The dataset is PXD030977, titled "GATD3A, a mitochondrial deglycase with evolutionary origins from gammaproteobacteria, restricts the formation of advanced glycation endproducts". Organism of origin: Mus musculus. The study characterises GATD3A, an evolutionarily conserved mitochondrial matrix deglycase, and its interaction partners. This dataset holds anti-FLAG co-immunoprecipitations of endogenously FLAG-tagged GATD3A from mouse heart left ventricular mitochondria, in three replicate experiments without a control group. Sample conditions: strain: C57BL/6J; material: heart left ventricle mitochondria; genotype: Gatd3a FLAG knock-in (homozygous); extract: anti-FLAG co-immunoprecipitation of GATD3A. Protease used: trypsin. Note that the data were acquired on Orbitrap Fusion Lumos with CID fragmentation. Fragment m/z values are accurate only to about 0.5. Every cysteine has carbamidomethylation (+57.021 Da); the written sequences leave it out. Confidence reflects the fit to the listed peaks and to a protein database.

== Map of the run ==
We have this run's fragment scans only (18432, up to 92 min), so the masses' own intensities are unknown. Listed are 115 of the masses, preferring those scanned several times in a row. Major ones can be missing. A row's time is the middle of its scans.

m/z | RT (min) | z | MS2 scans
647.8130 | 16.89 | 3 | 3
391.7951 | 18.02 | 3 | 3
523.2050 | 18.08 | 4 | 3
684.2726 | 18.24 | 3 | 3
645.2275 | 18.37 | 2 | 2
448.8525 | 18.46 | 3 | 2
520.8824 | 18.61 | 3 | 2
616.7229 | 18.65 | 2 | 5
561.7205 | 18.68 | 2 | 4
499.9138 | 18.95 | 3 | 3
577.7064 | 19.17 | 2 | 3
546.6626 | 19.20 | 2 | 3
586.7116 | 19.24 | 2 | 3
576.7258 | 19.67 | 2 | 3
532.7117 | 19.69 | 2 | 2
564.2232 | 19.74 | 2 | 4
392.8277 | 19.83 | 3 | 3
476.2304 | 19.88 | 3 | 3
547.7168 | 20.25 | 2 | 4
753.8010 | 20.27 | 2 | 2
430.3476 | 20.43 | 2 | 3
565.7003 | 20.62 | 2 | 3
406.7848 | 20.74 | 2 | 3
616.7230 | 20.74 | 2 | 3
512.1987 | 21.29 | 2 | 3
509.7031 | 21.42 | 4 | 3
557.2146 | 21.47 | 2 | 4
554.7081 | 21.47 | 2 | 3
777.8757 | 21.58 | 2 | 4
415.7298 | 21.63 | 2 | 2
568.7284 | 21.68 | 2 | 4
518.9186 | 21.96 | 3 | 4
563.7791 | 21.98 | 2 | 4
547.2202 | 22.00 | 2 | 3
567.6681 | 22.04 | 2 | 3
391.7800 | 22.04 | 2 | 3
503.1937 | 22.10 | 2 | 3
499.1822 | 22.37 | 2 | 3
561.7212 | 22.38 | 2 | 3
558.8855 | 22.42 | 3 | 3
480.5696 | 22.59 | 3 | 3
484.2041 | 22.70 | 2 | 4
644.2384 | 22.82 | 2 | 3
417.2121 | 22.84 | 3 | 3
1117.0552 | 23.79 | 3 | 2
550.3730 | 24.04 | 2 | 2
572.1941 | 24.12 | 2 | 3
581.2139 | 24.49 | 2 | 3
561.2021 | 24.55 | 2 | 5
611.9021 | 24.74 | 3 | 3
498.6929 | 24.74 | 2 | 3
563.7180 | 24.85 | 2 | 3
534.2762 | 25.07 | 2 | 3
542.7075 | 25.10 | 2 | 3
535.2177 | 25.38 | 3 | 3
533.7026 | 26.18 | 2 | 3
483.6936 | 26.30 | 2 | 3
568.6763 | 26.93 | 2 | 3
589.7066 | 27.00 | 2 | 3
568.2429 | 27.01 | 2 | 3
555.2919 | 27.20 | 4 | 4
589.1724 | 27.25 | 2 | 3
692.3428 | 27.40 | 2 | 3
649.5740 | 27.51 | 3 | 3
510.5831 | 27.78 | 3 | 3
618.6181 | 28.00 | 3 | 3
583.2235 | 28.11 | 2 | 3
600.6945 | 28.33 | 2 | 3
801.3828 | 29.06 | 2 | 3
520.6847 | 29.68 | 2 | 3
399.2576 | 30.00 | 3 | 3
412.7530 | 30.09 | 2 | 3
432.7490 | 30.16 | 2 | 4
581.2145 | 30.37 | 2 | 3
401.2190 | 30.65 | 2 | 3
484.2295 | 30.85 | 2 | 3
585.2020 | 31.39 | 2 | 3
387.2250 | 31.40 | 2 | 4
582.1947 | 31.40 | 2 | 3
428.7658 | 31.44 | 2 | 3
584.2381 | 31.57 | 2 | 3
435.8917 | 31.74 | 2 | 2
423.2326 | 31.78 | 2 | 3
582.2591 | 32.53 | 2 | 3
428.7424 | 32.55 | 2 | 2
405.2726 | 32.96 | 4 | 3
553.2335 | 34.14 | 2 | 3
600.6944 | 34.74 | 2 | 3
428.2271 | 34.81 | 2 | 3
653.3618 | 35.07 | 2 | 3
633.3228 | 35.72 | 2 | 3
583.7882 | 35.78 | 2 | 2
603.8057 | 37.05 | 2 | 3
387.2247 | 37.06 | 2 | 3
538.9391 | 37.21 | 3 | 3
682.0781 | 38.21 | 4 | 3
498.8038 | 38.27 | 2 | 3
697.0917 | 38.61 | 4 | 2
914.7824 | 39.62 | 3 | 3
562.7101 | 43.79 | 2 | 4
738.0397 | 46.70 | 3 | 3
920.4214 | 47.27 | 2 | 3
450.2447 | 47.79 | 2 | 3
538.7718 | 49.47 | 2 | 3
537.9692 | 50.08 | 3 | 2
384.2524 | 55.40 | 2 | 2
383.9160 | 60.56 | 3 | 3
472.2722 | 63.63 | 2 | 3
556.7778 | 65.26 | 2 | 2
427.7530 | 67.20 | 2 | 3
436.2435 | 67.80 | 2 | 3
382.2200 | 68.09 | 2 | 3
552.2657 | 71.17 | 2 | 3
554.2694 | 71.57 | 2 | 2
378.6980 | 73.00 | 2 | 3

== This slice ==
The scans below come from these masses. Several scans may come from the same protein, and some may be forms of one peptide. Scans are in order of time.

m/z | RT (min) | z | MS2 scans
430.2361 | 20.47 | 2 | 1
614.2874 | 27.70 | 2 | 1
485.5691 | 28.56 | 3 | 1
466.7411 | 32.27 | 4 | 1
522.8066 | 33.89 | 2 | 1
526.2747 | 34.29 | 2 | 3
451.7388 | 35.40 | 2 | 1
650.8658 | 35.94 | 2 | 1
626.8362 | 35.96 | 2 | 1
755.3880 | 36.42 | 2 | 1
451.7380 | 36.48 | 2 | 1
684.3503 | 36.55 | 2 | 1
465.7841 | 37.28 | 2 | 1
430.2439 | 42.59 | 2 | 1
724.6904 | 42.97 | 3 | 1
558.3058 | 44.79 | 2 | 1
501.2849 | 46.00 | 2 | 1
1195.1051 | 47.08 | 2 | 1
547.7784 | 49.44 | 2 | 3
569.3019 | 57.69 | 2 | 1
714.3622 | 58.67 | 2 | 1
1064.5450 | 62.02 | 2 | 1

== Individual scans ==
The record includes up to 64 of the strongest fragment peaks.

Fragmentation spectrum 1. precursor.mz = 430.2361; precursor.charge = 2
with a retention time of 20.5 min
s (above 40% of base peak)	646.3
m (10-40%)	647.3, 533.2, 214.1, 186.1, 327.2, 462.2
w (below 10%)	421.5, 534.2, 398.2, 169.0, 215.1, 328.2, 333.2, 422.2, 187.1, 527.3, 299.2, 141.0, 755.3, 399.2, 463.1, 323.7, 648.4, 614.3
ID: NVLAESAR - 99%
Ions assigned:
* 186.1 = a2
* 214.1 = b2
* 299.2 = a3
* 327.2 = b3
* 333.2 = y3
* 398.2 = b4
* 399.2 = b4 isotope
* 421.5 = prec-H2O²⁺
* 422.2 = prec-NH3²⁺
* 462.2 = y4
* 463.1 = y4 isotope
* 527.3 = b5
* 533.2 = y5
* 534.2 = y5 isotope
* 614.3 = b6
* 646.3 = y6
* 647.3 = y6 isotope

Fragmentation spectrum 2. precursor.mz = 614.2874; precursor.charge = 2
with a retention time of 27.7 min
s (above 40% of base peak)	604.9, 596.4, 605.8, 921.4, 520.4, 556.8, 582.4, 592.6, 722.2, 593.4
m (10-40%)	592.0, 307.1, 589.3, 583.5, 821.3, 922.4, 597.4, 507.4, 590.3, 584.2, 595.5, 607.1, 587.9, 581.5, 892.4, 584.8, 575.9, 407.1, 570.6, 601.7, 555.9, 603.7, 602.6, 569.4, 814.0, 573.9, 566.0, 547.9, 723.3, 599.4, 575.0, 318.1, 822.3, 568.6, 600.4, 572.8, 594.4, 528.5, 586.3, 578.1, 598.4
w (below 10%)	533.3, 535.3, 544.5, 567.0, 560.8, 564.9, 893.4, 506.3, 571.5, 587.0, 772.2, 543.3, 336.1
ID: STFAVDGKDCK - 99%
Ions assigned:
* 307.1 = y2
* 318.1 = b3-H2O
* 336.1 = b3
* 407.1 = b4
* 520.4 = y9²⁺
* 604.9 = prec-H2O²⁺
* 607.1 = y5
* 722.2 = y6
* 723.3 = y6 isotope
* 821.3 = y7
* 822.3 = y7 isotope
* 892.4 = y8
* 893.4 = y8 isotope
* 921.4 = b9
* 922.4 = b9 isotope

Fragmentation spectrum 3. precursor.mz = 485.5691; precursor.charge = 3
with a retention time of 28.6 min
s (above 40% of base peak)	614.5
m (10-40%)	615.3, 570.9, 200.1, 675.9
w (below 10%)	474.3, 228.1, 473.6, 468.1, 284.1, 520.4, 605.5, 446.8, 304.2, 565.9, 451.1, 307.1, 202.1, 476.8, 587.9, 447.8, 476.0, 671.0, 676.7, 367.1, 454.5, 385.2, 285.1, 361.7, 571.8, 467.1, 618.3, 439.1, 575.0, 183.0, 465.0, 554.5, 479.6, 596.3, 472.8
ID: NLSTFAVDGKDCK - 99%
Ions assigned:
* 200.1 = a2
* 228.1 = b2
* 304.2 = y5²⁺
* 307.1 = y2
* 446.8 = y8²⁺
* 520.4 = y9²⁺
* 570.9 = y10²⁺
* 614.5 = y11²⁺
* 671.0 = y12²⁺

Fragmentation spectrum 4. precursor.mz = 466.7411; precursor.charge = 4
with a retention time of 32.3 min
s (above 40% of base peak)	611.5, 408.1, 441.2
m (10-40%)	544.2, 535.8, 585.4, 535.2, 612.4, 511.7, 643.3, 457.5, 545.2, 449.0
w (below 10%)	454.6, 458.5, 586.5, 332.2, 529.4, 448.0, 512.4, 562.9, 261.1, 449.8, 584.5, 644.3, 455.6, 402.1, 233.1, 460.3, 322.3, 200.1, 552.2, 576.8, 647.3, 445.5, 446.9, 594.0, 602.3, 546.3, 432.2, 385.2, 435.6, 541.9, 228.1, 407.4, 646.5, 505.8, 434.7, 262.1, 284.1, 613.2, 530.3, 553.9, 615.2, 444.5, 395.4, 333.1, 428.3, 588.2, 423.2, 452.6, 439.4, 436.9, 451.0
ID: IFAPDVPQM(ox)HVIDHTK - 98%
Ions assigned:
* 233.1 = a2
* 261.1 = b2
* 332.2 = b3
* 385.2 = y3
* 408.1 = y10³⁺
* 441.2 = y11³⁺
* 511.7 = y13³⁺
* 535.2 = y14³⁺
* 544.2 = b5
* 545.2 = b5 isotope
* 611.5 = y10²⁺
* 643.3 = b6
* 644.3 = b6 isotope

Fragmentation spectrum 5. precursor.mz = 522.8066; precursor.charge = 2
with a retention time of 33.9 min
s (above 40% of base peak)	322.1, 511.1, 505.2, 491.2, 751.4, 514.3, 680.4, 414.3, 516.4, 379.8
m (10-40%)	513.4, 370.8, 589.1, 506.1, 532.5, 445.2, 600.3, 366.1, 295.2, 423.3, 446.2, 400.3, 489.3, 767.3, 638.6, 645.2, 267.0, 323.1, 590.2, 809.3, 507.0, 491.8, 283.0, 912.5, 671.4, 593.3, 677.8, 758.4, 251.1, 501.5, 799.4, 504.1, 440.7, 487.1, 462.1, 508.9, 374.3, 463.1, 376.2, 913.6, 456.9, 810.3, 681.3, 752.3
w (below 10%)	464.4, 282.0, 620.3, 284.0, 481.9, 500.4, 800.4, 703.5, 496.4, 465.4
ID: GKITSLAQLN - 70%
Ions assigned:
* 282.0 = b3-NH3
* 374.3 = y3
* 400.3 = b4
* 445.2 = y4
* 487.1 = b5
* 600.3 = b6
* 645.2 = y6
* 671.4 = b7
* 799.4 = b8
* 800.4 = b8 isotope
* 912.5 = b9
* 913.6 = b9 isotope

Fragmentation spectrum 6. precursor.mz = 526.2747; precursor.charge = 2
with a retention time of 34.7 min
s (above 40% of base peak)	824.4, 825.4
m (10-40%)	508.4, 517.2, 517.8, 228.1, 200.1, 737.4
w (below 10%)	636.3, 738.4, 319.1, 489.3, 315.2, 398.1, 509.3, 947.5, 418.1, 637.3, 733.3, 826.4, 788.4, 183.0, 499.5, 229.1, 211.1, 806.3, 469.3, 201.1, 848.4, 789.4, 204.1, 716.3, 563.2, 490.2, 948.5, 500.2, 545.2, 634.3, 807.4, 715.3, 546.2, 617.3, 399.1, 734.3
ID: NLSTFAVDGK - 99%
Ions assigned:
* 200.1 = a2
* 204.1 = y2
* 211.1 = b2-NH3
* 228.1 = b2
* 315.2 = b3
* 319.1 = y3
* 398.1 = b4-H2O
* 418.1 = y4
* 469.3 = y9²⁺
* 489.3 = y5
* 490.2 = y5 isotope
* 517.2 = prec-H2O²⁺
* 545.2 = b5-H2O
* 563.2 = b5
* 617.3 = b6-NH3
* 634.3 = b6
* 636.3 = y6
* 637.3 = y6 isotope
* 715.3 = b7-H2O
* 716.3 = b7-NH3
* 733.3 = b7
* 734.3 = b7 isotope
* 737.4 = y7
* 738.4 = y7 isotope
* 806.3 = y8-H2O
* 824.4 = y8
* 825.4 = y8 isotope
* 848.4 = b8

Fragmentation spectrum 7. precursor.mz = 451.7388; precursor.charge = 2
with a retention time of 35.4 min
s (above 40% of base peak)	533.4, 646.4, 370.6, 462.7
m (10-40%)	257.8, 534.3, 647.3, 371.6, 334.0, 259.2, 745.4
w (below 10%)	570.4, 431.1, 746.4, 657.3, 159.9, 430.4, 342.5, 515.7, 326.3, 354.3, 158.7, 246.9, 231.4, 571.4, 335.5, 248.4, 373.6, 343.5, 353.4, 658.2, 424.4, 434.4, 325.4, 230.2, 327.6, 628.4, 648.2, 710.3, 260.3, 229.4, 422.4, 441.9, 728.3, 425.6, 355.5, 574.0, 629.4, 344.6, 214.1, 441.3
Against scan 1, this peptide measures about 43.01 Da heavier. Recurring here: scan 1's y4, y5 and y6. Shifted by that mass: that scan's b3 to 370.6, b5 to 570.4, b6 to 657.3.
ID: (carb)-NVLAESAR - 90%
Ions assigned:
* 353.4 = b3-NH3
* 370.6 = b3
* 371.6 = b3 isotope
* 462.7 = y4
* 533.4 = y5
* 534.3 = y5 isotope
* 570.4 = b5
* 571.4 = b5 isotope
* 628.4 = y6-H2O
* 646.4 = y6
* 647.3 = y6 isotope
* 657.3 = b6
* 658.2 = b6 isotope
* 745.4 = y7
* 746.4 = y7 isotope

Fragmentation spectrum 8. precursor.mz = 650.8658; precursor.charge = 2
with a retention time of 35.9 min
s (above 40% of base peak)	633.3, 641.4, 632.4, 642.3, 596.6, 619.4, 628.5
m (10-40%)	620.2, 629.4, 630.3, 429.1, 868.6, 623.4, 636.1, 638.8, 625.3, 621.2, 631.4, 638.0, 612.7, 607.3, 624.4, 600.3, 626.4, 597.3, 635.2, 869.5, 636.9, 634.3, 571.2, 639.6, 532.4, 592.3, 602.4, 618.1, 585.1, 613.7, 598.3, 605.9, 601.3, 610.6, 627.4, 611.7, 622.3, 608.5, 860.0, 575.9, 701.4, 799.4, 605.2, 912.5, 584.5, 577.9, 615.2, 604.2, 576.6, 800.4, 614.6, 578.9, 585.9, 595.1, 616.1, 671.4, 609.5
ID: GKITSLAQLNAAN - 35%
Ions assigned:
* 600.3 = b6
* 630.3 = y6
* 671.4 = b7
* 701.4 = y7
* 799.4 = b8
* 912.5 = b9

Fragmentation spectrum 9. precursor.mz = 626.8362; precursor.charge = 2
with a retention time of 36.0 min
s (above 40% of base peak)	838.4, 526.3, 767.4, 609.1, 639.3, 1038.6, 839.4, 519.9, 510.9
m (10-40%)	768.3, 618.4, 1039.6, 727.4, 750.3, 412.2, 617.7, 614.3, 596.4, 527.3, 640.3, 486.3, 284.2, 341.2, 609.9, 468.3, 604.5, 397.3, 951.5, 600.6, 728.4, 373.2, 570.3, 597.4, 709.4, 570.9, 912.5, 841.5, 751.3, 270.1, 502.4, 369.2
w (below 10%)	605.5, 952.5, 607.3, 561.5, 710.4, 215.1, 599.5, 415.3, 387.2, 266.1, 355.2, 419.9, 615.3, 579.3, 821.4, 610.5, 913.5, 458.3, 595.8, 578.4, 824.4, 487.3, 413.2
ID: ITSLAQLNAANH - 99%
Ions assigned:
* 215.1 = b2
* 270.1 = y2
* 284.2 = b3-H2O
* 341.2 = y3
* 387.2 = a4
* 397.3 = b4-H2O
* 412.2 = y4
* 413.2 = y4 isotope
* 415.3 = b4
* 419.9 = y8²⁺
* 458.3 = a5
* 468.3 = b5-H2O
* 486.3 = b5
* 487.3 = b5 isotope
* 519.9 = y10²⁺
* 526.3 = y5
* 527.3 = y5 isotope
* 570.3 = y11²⁺
* 596.4 = b6-H2O
* 614.3 = b6
* 615.3 = b6 isotope
* 639.3 = y6
* 640.3 = y6 isotope
* 709.4 = b7-H2O
* 727.4 = b7
* 728.4 = b7 isotope
* 767.4 = y7
* 768.3 = y7 isotope
* 821.4 = y8-NH3
* 824.4 = b8-NH3
* 838.4 = y8
* 839.4 = y8 isotope
* 841.5 = b8
* 912.5 = b9
* 913.5 = b9 isotope
* 951.5 = y9
* 952.5 = y9 isotope
* 1038.6 = y10
* 1039.6 = y10 isotope

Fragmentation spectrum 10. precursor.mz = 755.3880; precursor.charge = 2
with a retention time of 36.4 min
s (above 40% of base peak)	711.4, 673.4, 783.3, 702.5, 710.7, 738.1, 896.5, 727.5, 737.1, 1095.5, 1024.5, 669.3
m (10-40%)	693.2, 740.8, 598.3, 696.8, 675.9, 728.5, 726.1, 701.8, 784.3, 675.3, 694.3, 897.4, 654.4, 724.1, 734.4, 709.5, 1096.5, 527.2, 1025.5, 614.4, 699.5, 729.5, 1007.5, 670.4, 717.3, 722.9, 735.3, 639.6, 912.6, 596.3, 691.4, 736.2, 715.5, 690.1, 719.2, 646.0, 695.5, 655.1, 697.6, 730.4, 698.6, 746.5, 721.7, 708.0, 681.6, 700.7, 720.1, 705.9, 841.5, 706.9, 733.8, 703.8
Against scan 9, the neutral mass is about 257.10 Da heavier. Shared peaks include scan 9's b6, b7, b8 and b9. Shifted by that mass: that scan's y2 to 527.2 (y5 here), y3 to 598.3 (y6 here), y4 to 669.3 (y7 here), y5 to 783.3 (y8 here), y6 to 896.5 (y9 here).
ID: ITSLAQLNAANHDAA - 99%
Ions assigned:
* 527.2 = y5
* 598.3 = y6
* 614.4 = b6
* 669.3 = y7
* 670.4 = y7 isotope
* 709.5 = b7-H2O
* 727.5 = b7
* 728.5 = b7 isotope
* 746.5 = prec-H2O²⁺
* 783.3 = y8
* 784.3 = y8 isotope
* 841.5 = b8
* 896.5 = y9
* 897.4 = y9 isotope
* 912.6 = b9
* 1007.5 = y10-NH3
* 1024.5 = y10
* 1025.5 = y10 isotope
* 1095.5 = y11
* 1096.5 = y11 isotope

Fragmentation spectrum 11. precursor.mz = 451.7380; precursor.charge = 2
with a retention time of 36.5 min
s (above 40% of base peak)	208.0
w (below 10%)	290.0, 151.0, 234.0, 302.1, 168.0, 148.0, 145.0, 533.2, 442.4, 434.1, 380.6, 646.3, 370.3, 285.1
ID: (carb)-NVLAESAR - 40%
Ions assigned: none

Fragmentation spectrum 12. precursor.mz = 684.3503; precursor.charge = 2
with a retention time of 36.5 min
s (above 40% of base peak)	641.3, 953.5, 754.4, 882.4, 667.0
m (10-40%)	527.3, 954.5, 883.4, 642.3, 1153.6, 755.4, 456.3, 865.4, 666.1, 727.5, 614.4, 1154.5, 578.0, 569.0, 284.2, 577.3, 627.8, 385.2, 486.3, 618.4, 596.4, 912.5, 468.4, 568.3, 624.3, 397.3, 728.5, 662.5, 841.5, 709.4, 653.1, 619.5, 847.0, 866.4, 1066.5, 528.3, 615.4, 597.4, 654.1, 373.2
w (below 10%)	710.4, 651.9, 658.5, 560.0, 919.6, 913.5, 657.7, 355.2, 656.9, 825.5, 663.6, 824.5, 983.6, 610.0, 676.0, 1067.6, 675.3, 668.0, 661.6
Relative to scan 9, the neutral mass is about 115.03 Da heavier. Shared peaks include scan 9's b5, b6, b7, b8 and b9. Moved by the same mass: that scan's y2 to 385.2 (y3 here), y3 to 456.3 (y4 here), y4 to 527.3 (y5 here), y5 to 641.3 (y6 here), y6 to 754.4 (y7 here).
ID: ITSLAQLNAANHD - 99%
Ions assigned:
* 284.2 = b3-H2O
* 385.2 = y3
* 397.3 = b4-H2O
* 456.3 = y4
* 468.4 = b5-H2O
* 486.3 = b5
* 527.3 = y5
* 528.3 = y5 isotope
* 577.3 = y11²⁺
* 596.4 = b6-H2O
* 614.4 = b6
* 615.4 = b6 isotope
* 624.3 = y6-NH3
* 641.3 = y6
* 642.3 = y6 isotope
* 675.3 = prec-H2O²⁺
* 709.4 = b7-H2O
* 727.5 = b7
* 728.5 = b7 isotope
* 754.4 = y7
* 755.4 = y7 isotope
* 824.5 = b8-NH3
* 841.5 = b8
* 865.4 = y8-NH3
* 866.4 = y8-NH3 isotope
* 882.4 = y8
* 883.4 = y8 isotope
* 912.5 = b9
* 913.5 = b9 isotope
* 953.5 = y9
* 954.5 = y9 isotope
* 983.6 = b10
* 1066.5 = y10
* 1067.6 = y10 isotope
* 1153.6 = y11
* 1154.5 = y11 isotope

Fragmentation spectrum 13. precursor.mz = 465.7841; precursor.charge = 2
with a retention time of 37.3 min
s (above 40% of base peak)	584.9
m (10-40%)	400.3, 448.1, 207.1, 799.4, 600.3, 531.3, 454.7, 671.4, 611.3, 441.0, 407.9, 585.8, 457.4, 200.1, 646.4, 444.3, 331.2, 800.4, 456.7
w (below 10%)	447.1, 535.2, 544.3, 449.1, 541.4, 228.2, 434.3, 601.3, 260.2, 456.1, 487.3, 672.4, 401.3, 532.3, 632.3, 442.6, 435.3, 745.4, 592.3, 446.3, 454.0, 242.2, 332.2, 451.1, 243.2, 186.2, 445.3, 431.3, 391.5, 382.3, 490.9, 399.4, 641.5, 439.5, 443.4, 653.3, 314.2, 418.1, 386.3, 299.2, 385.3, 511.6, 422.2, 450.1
ID: GKITSLAQL - 99%
Ions assigned:
* 186.2 = b2
* 242.2 = y2-H2O
* 260.2 = y2
* 299.2 = b3
* 314.2 = y3-NH3
* 331.2 = y3
* 382.3 = b4-H2O
* 400.3 = b4
* 401.3 = b4 isotope
* 444.3 = y4
* 445.3 = y4 isotope
* 456.7 = prec-H2O²⁺
* 487.3 = b5
* 531.3 = y5
* 532.3 = y5 isotope
* 600.3 = b6
* 601.3 = b6 isotope
* 632.3 = y6
* 653.3 = b7-H2O
* 671.4 = b7
* 672.4 = b7 isotope
* 745.4 = y7
* 799.4 = b8
* 800.4 = b8 isotope

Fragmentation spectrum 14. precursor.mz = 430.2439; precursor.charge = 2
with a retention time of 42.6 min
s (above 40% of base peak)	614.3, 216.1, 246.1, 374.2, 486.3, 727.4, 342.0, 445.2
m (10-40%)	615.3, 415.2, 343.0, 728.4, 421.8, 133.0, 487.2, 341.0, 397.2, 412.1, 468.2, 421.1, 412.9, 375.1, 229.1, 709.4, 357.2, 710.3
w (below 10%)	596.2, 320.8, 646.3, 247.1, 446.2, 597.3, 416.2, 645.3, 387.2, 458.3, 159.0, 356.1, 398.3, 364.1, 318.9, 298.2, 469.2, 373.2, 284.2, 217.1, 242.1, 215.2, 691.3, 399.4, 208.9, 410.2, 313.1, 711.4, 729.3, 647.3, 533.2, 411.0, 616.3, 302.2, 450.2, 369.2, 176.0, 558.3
Against scan 9, this peptide measures about 393.18 Da lighter. The peaks in common include scan 9's b2, b4, b5, b6 and b7. Shifted by that mass: that scan's y5 to 133.0 (y1 here), y6 to 246.1 (y2 here), y7 to 374.2 (y3 here), y8 to 445.2 (y4 here), y9 to 558.3 (y5 here).
ID: ITSLAQLN - 90%
Ions assigned:
* 133.0 = y1
* 215.2 = b2
* 229.1 = y2-NH3
* 246.1 = y2
* 284.2 = b3-H2O
* 302.2 = b3
* 357.2 = y3-NH3
* 374.2 = y3
* 375.1 = y3 isotope
* 387.2 = a4
* 397.2 = b4-H2O
* 398.3 = b4-H2O isotope
* 415.2 = b4
* 416.2 = b4 isotope
* 421.1 = prec-H2O²⁺
* 445.2 = y4
* 446.2 = y4 isotope
* 458.3 = a5
* 468.2 = b5-H2O
* 469.2 = b5-H2O isotope
* 486.3 = b5
* 487.2 = b5 isotope
* 558.3 = y5
* 596.2 = b6-H2O
* 614.3 = b6
* 615.3 = b6 isotope
* 645.3 = y6
* 709.4 = b7-H2O
* 727.4 = b7

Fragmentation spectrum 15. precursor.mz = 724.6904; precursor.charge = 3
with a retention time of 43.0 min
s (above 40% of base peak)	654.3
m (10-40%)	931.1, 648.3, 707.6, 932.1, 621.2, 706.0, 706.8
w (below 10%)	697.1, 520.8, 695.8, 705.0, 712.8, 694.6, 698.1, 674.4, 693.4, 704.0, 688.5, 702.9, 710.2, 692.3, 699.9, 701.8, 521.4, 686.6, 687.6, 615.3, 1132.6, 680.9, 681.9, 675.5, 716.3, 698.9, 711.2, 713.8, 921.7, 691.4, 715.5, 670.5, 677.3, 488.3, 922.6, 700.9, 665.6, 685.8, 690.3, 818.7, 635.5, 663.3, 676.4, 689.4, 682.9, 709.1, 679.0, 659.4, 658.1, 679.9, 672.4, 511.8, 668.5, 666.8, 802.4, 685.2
ID: PDVPQMHVIDHTKGEPSER - 55%
Ions assigned:
* 488.3 = y4
* 621.2 = y16³⁺
* 648.3 = y17-H2O³⁺ or y17-NH3³⁺
* 654.3 = y17³⁺
* 674.4 = y6
* 802.4 = y7
* 931.1 = y16²⁺
* 1132.6 = b10

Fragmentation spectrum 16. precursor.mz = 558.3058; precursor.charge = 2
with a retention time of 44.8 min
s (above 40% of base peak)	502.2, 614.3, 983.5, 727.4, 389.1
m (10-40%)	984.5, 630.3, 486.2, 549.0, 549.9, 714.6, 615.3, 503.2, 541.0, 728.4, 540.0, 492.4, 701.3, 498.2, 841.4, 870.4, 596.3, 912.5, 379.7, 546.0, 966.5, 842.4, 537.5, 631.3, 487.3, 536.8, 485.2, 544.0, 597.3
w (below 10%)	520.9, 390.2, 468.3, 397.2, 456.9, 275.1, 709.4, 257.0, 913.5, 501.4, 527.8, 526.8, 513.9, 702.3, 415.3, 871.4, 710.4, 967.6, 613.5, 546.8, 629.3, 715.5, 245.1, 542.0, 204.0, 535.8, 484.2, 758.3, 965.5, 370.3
Against scan 9, the neutral mass is about 137.06 Da lighter. Recurring here: scan 9's b4, b5, b6, b7, b8 and b9. Moved by the same mass: scan 9's y3 to 204.0 (y2 here), y4 to 275.1 (y3 here), y5 to 389.1 (y4 here), y6 to 502.2 (y5 here), y7 to 630.3 (y6 here).
ID: ITSLAQLNAAN - 99%
Ions assigned:
* 204.0 = y2
* 257.0 = y3-H2O
* 275.1 = y3
* 389.1 = y4
* 390.2 = y4 isotope
* 397.2 = b4-H2O
* 415.3 = b4
* 468.3 = b5-H2O
* 484.2 = y5-H2O
* 485.2 = y5-NH3
* 486.2 = b5
* 487.3 = b5 isotope
* 502.2 = y5
* 503.2 = y5 isotope
* 549.0 = prec-H2O²⁺
* 596.3 = b6-H2O
* 614.3 = b6
* 615.3 = b6 isotope
* 630.3 = y6
* 631.3 = y6 isotope
* 701.3 = y7
* 702.3 = y7 isotope
* 709.4 = b7-H2O
* 727.4 = b7
* 728.4 = b7 isotope
* 841.4 = b8
* 842.4 = b8 isotope
* 912.5 = b9
* 913.5 = b9 isotope
* 965.5 = b10-H2O
* 966.5 = b10-NH3
* 967.6 = b10-NH3 isotope
* 983.5 = b10
* 984.5 = b10 isotope

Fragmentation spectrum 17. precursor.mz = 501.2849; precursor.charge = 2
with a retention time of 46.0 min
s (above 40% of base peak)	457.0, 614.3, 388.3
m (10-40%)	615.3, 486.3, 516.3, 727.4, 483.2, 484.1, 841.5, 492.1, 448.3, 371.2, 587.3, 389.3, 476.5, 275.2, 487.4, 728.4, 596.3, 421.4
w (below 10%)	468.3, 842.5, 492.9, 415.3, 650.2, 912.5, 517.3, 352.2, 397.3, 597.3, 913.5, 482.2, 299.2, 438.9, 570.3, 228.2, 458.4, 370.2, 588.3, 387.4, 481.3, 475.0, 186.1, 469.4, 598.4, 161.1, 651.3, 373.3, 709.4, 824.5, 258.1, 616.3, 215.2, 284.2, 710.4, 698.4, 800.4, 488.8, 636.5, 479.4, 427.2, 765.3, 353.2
Relative to scan 16, the neutral mass is about 114.04 Da lighter. Shared peaks include scan 16's b4, b5, b6, b7, b8 and b9. Shifted by that mass: scan 16's y3 to 161.1 (y2 here), y4 to 275.2 (y3 here), y5 to 388.3 (y4 here), y6 to 516.3 (y5 here), y7 to 587.3 (y6 here).
ID: ITSLAQLNAA - 99%
Ions assigned:
* 161.1 = y2
* 215.2 = b2
* 258.1 = y3-NH3
* 275.2 = y3
* 284.2 = b3-H2O
* 370.2 = y4-H2O
* 371.2 = y4-NH3
* 387.4 = a4
* 388.3 = y4
* 389.3 = y4 isotope
* 397.3 = b4-H2O
* 415.3 = b4
* 468.3 = b5-H2O
* 469.4 = b5-H2O isotope
* 486.3 = b5
* 487.4 = b5 isotope
* 492.1 = prec-H2O²⁺
* 516.3 = y5
* 517.3 = y5 isotope
* 570.3 = y6-NH3
* 587.3 = y6
* 588.3 = y6 isotope
* 596.3 = b6-H2O
* 614.3 = b6
* 615.3 = b6 isotope
* 709.4 = b7-H2O
* 727.4 = b7
* 728.4 = b7 isotope
* 824.5 = b8-NH3
* 841.5 = b8
* 842.5 = b8 isotope
* 912.5 = b9

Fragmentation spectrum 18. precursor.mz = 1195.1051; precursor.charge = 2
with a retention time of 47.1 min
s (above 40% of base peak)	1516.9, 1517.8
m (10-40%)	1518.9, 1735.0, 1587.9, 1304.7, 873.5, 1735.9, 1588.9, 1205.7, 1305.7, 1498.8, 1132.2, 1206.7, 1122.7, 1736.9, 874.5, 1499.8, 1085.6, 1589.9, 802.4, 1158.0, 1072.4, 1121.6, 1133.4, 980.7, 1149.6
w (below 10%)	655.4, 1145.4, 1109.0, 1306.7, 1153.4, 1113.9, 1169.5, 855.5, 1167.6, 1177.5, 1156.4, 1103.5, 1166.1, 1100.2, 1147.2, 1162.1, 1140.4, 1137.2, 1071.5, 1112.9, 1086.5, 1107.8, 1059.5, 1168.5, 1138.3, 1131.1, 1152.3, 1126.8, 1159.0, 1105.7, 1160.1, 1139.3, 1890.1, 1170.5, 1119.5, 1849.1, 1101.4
ID: GGAEVQIFAPDVPQMHVIDHTK - 99%
Ions assigned:
* 655.4 = b7
* 802.4 = b8
* 855.5 = b9-H2O
* 873.5 = b9
* 874.5 = b9 isotope
* 980.7 = y8
* 1085.6 = b11
* 1086.5 = b11 isotope
* 1167.6 = b12-NH3
* 1168.5 = b12-NH3 isotope
* 1205.7 = y10
* 1206.7 = y10 isotope
* 1304.7 = y11
* 1305.7 = y11 isotope
* 1498.8 = y13-H2O
* 1499.8 = y13-H2O isotope
* 1516.9 = y13
* 1517.8 = y13 isotope
* 1587.9 = y14
* 1588.9 = y14 isotope
* 1735.0 = y15
* 1735.9 = y15 isotope
* 1890.1 = b18

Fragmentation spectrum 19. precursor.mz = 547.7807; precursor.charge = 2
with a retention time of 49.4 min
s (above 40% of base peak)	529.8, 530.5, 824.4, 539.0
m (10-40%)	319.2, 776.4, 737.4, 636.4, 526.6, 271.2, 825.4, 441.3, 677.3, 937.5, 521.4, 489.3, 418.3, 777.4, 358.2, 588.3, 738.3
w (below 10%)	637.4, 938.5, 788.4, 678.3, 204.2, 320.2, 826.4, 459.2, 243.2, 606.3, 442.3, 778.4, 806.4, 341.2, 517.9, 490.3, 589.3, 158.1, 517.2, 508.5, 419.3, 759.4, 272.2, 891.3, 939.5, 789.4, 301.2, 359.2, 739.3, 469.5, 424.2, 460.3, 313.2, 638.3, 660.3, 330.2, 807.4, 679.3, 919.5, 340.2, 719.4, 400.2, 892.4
Compared with scan 6, this peptide measures about 43.01 Da heavier. Recurring here: that scan's y2, y3, y4, y5, y6, y7, y8 and y9²⁺. Shifted by that mass: that scan's b2 to 271.2, b3 to 358.2, b5 to 606.3, b6 to 677.3, b7 to 776.4.
ID: (carb)-NLSTFAVDGK - 90%
Ions assigned:
* 158.1 = b1
* 204.2 = y2
* 243.2 = a2
* 271.2 = b2
* 301.2 = y3-H2O
* 319.2 = y3
* 330.2 = a3
* 340.2 = b3-H2O
* 341.2 = b3-NH3
* 358.2 = b3
* 359.2 = b3 isotope
* 418.3 = y4
* 419.3 = y4 isotope
* 441.3 = b4-H2O
* 459.2 = b4
* 460.3 = b4 isotope
* 469.5 = y9²⁺
* 489.3 = y5
* 490.3 = y5 isotope
* 539.0 = prec-H2O²⁺
* 588.3 = b5-H2O
* 606.3 = b5
* 636.4 = y6
* 637.4 = y6 isotope
* 660.3 = b6-NH3
* 677.3 = b6
* 678.3 = b6 isotope
* 719.4 = y7-H2O
* 737.4 = y7
* 738.3 = y7 isotope
* 759.4 = b7-NH3
* 776.4 = b7
* 777.4 = b7 isotope
* 806.4 = y8-H2O
* 824.4 = y8
* 825.4 = y8 isotope
* 891.3 = b8
* 892.4 = b8 isotope
* 919.5 = y9-H2O
* 937.5 = y9
* 938.5 = y9 isotope

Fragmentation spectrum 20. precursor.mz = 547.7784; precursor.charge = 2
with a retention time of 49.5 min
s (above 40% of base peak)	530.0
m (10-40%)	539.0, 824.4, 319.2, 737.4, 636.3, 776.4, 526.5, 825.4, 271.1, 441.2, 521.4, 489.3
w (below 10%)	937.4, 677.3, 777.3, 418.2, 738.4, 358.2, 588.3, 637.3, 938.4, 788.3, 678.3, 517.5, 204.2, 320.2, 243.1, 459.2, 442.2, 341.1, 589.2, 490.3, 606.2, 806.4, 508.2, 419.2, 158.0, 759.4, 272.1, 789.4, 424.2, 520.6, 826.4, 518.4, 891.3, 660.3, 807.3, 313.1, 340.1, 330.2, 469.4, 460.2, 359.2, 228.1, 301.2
Same precursor as scan 19 and at about the same time. Shared peaks include that scan's y2, y3, y4, y5, y6, y7, y8 and y9.
ID: (carb)-NLSTFAVDGK - 90%
Ions assigned:
* 204.2 = y2
* 243.1 = a2
* 271.1 = b2
* 319.2 = y3
* 341.1 = b3-NH3
* 358.2 = b3
* 359.2 = b3 isotope
* 418.2 = y4
* 419.2 = y4 isotope
* 441.2 = b4-H2O
* 459.2 = b4
* 460.2 = b4 isotope
* 489.3 = y5
* 490.3 = y5 isotope
* 539.0 = prec-H2O²⁺
* 588.3 = b5-H2O
* 606.2 = b5
* 636.3 = y6
* 637.3 = y6 isotope
* 677.3 = b6
* 678.3 = b6 isotope
* 737.4 = y7
* 738.4 = y7 isotope
* 776.4 = b7
* 777.3 = b7 isotope
* 824.4 = y8
* 825.4 = y8 isotope
* 937.4 = y9
* 938.4 = y9 isotope

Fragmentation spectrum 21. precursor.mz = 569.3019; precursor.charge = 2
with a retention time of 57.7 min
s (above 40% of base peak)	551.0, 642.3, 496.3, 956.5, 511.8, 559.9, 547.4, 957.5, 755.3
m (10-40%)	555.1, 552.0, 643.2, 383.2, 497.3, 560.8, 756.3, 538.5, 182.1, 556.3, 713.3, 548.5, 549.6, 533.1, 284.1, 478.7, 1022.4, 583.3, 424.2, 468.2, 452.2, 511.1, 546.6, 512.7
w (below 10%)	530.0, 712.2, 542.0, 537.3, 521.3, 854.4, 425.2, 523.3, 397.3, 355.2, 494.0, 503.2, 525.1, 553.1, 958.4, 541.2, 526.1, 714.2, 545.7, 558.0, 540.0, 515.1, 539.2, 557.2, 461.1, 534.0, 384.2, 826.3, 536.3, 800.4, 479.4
ID: VALVLSGCGVY - 99%
Ions assigned:
* 182.1 = y1
* 284.1 = b3
* 355.2 = a4
* 383.2 = b4
* 384.2 = b4 isotope
* 496.3 = b5
* 497.3 = b5 isotope
* 555.1 = y5
* 556.3 = y5 isotope
* 559.9 = prec-H2O²⁺
* 583.3 = b6
* 642.3 = y6
* 643.2 = y6 isotope
* 755.3 = y7
* 756.3 = y7 isotope
* 800.4 = b8
* 854.4 = y8
* 956.5 = b10
* 957.5 = b10 isotope

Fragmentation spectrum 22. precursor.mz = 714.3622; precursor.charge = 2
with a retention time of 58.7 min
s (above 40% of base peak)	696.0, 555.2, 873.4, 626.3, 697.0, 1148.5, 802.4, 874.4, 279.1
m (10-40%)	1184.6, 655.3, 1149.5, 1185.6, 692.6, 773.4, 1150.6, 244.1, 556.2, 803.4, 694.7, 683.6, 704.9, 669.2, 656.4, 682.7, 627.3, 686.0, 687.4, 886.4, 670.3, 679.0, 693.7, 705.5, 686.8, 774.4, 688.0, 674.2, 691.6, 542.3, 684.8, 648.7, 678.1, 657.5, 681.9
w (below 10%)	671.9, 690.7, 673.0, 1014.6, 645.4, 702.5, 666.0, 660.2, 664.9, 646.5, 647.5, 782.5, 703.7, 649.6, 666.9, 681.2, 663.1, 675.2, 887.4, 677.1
Against scan 18, the neutral mass is about 961.49 Da lighter. Recurring here: that scan's b7, b8 and b9. Moved by the same mass: scan 18's y10 to 244.1 (y2 here), y13 to 555.2 (y5 here), y14 to 626.3 (y6 here), y15 to 773.4 (y7 here).
ID: GGAEVQIFAPDVPQ - 90%
Ions assigned:
* 244.1 = y2
* 542.3 = b6
* 555.2 = y5
* 556.2 = y5 isotope
* 626.3 = y6
* 627.3 = y6 isotope
* 655.3 = b7
* 656.4 = b7 isotope
* 705.5 = prec-H2O²⁺
* 773.4 = y7
* 774.4 = y7 isotope
* 802.4 = b8
* 803.4 = b8 isotope
* 873.4 = b9
* 874.4 = b9 isotope
* 886.4 = y8
* 887.4 = y8 isotope
* 1014.6 = y9
* 1184.6 = b12
* 1185.6 = b12 isotope

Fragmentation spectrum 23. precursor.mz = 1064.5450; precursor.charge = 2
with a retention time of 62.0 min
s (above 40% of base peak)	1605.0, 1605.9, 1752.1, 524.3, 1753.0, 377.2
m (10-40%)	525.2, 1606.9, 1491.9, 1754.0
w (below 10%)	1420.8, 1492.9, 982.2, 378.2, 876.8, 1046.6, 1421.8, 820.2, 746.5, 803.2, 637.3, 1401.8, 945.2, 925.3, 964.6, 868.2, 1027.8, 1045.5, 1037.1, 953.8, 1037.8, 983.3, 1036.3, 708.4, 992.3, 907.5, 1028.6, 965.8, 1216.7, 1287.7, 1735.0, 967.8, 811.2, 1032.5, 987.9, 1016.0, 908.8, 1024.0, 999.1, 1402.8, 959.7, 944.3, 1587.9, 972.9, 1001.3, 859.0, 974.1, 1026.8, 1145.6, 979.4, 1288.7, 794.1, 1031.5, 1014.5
ID: ITSLAQLNAANHDAAIFPGGF - 99%
Ions assigned:
* 377.2 = y4
* 378.2 = y4 isotope
* 524.3 = y5
* 525.2 = y5 isotope
* 637.3 = y6
* 708.4 = y7
* 746.5 = b15²⁺
* 803.2 = b16²⁺
* 925.3 = b18²⁺
* 953.8 = b19²⁺
* 982.2 = b20²⁺
* 1401.8 = y14
* 1420.8 = b14
* 1421.8 = b14 isotope
* 1491.9 = b15
* 1492.9 = b15 isotope
* 1605.0 = b16
* 1605.9 = b16 isotope
* 1752.1 = b17
* 1753.0 = b17 isotope

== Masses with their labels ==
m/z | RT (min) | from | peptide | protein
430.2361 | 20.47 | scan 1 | NVLAESAR | Gatd3
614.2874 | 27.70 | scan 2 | STFAVDGKDCK | Gatd3
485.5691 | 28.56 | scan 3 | NLSTFAVDGKDCK | Gatd3
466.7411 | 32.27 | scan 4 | IFAPDVPQM(ox)HVIDHTK | Gatd3
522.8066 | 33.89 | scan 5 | GKITSLAQLN (uncertain) | Gatd3, if the peptide is right
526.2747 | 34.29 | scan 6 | NLSTFAVDGK | Gatd3
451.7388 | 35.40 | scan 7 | (carb)-NVLAESAR | Gatd3
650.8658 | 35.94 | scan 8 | GKITSLAQLNAAN (only a guess) | Gatd3, if the peptide is right
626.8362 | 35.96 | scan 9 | ITSLAQLNAANH | Gatd3
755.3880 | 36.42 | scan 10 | ITSLAQLNAANHDAA | Gatd3
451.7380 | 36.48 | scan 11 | (carb)-NVLAESAR (only a guess) | Gatd3, if the peptide is right
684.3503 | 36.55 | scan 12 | ITSLAQLNAANHD | Gatd3
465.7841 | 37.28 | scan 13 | GKITSLAQL | Gatd3
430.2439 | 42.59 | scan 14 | ITSLAQLN | Gatd3
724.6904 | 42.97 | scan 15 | PDVPQMHVIDHTKGEPSER (uncertain) | Gatd3, if the peptide is right
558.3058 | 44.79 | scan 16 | ITSLAQLNAAN | Gatd3
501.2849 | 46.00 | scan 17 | ITSLAQLNAA | Gatd3
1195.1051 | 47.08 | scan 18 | GGAEVQIFAPDVPQMHVIDHTK | Gatd3
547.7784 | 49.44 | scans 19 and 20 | (carb)-NLSTFAVDGK | Gatd3
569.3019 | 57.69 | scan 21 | VALVLSGCGVY | Gatd3
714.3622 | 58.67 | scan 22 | GGAEVQIFAPDVPQ | Gatd3
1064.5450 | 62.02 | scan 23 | ITSLAQLNAANHDAAIFPGGF | Gatd3

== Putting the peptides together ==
- Scans 1, 2, 3, 4, 6, 7, 9, 10, 12, 13, 14, 16, 17, 18, 19, 20, 21, 22 and 23: 16 peptides of Glutamine amidotransferase-like class 1 domain-containing protein 3, mitochondrial (Gatd3, Q9D172). These scans cover residues 43-53, 71-92, 102-109, 113-135 and 140-152 of its 266 residues. Scans 5, 8, 11 and 15 may belong here too.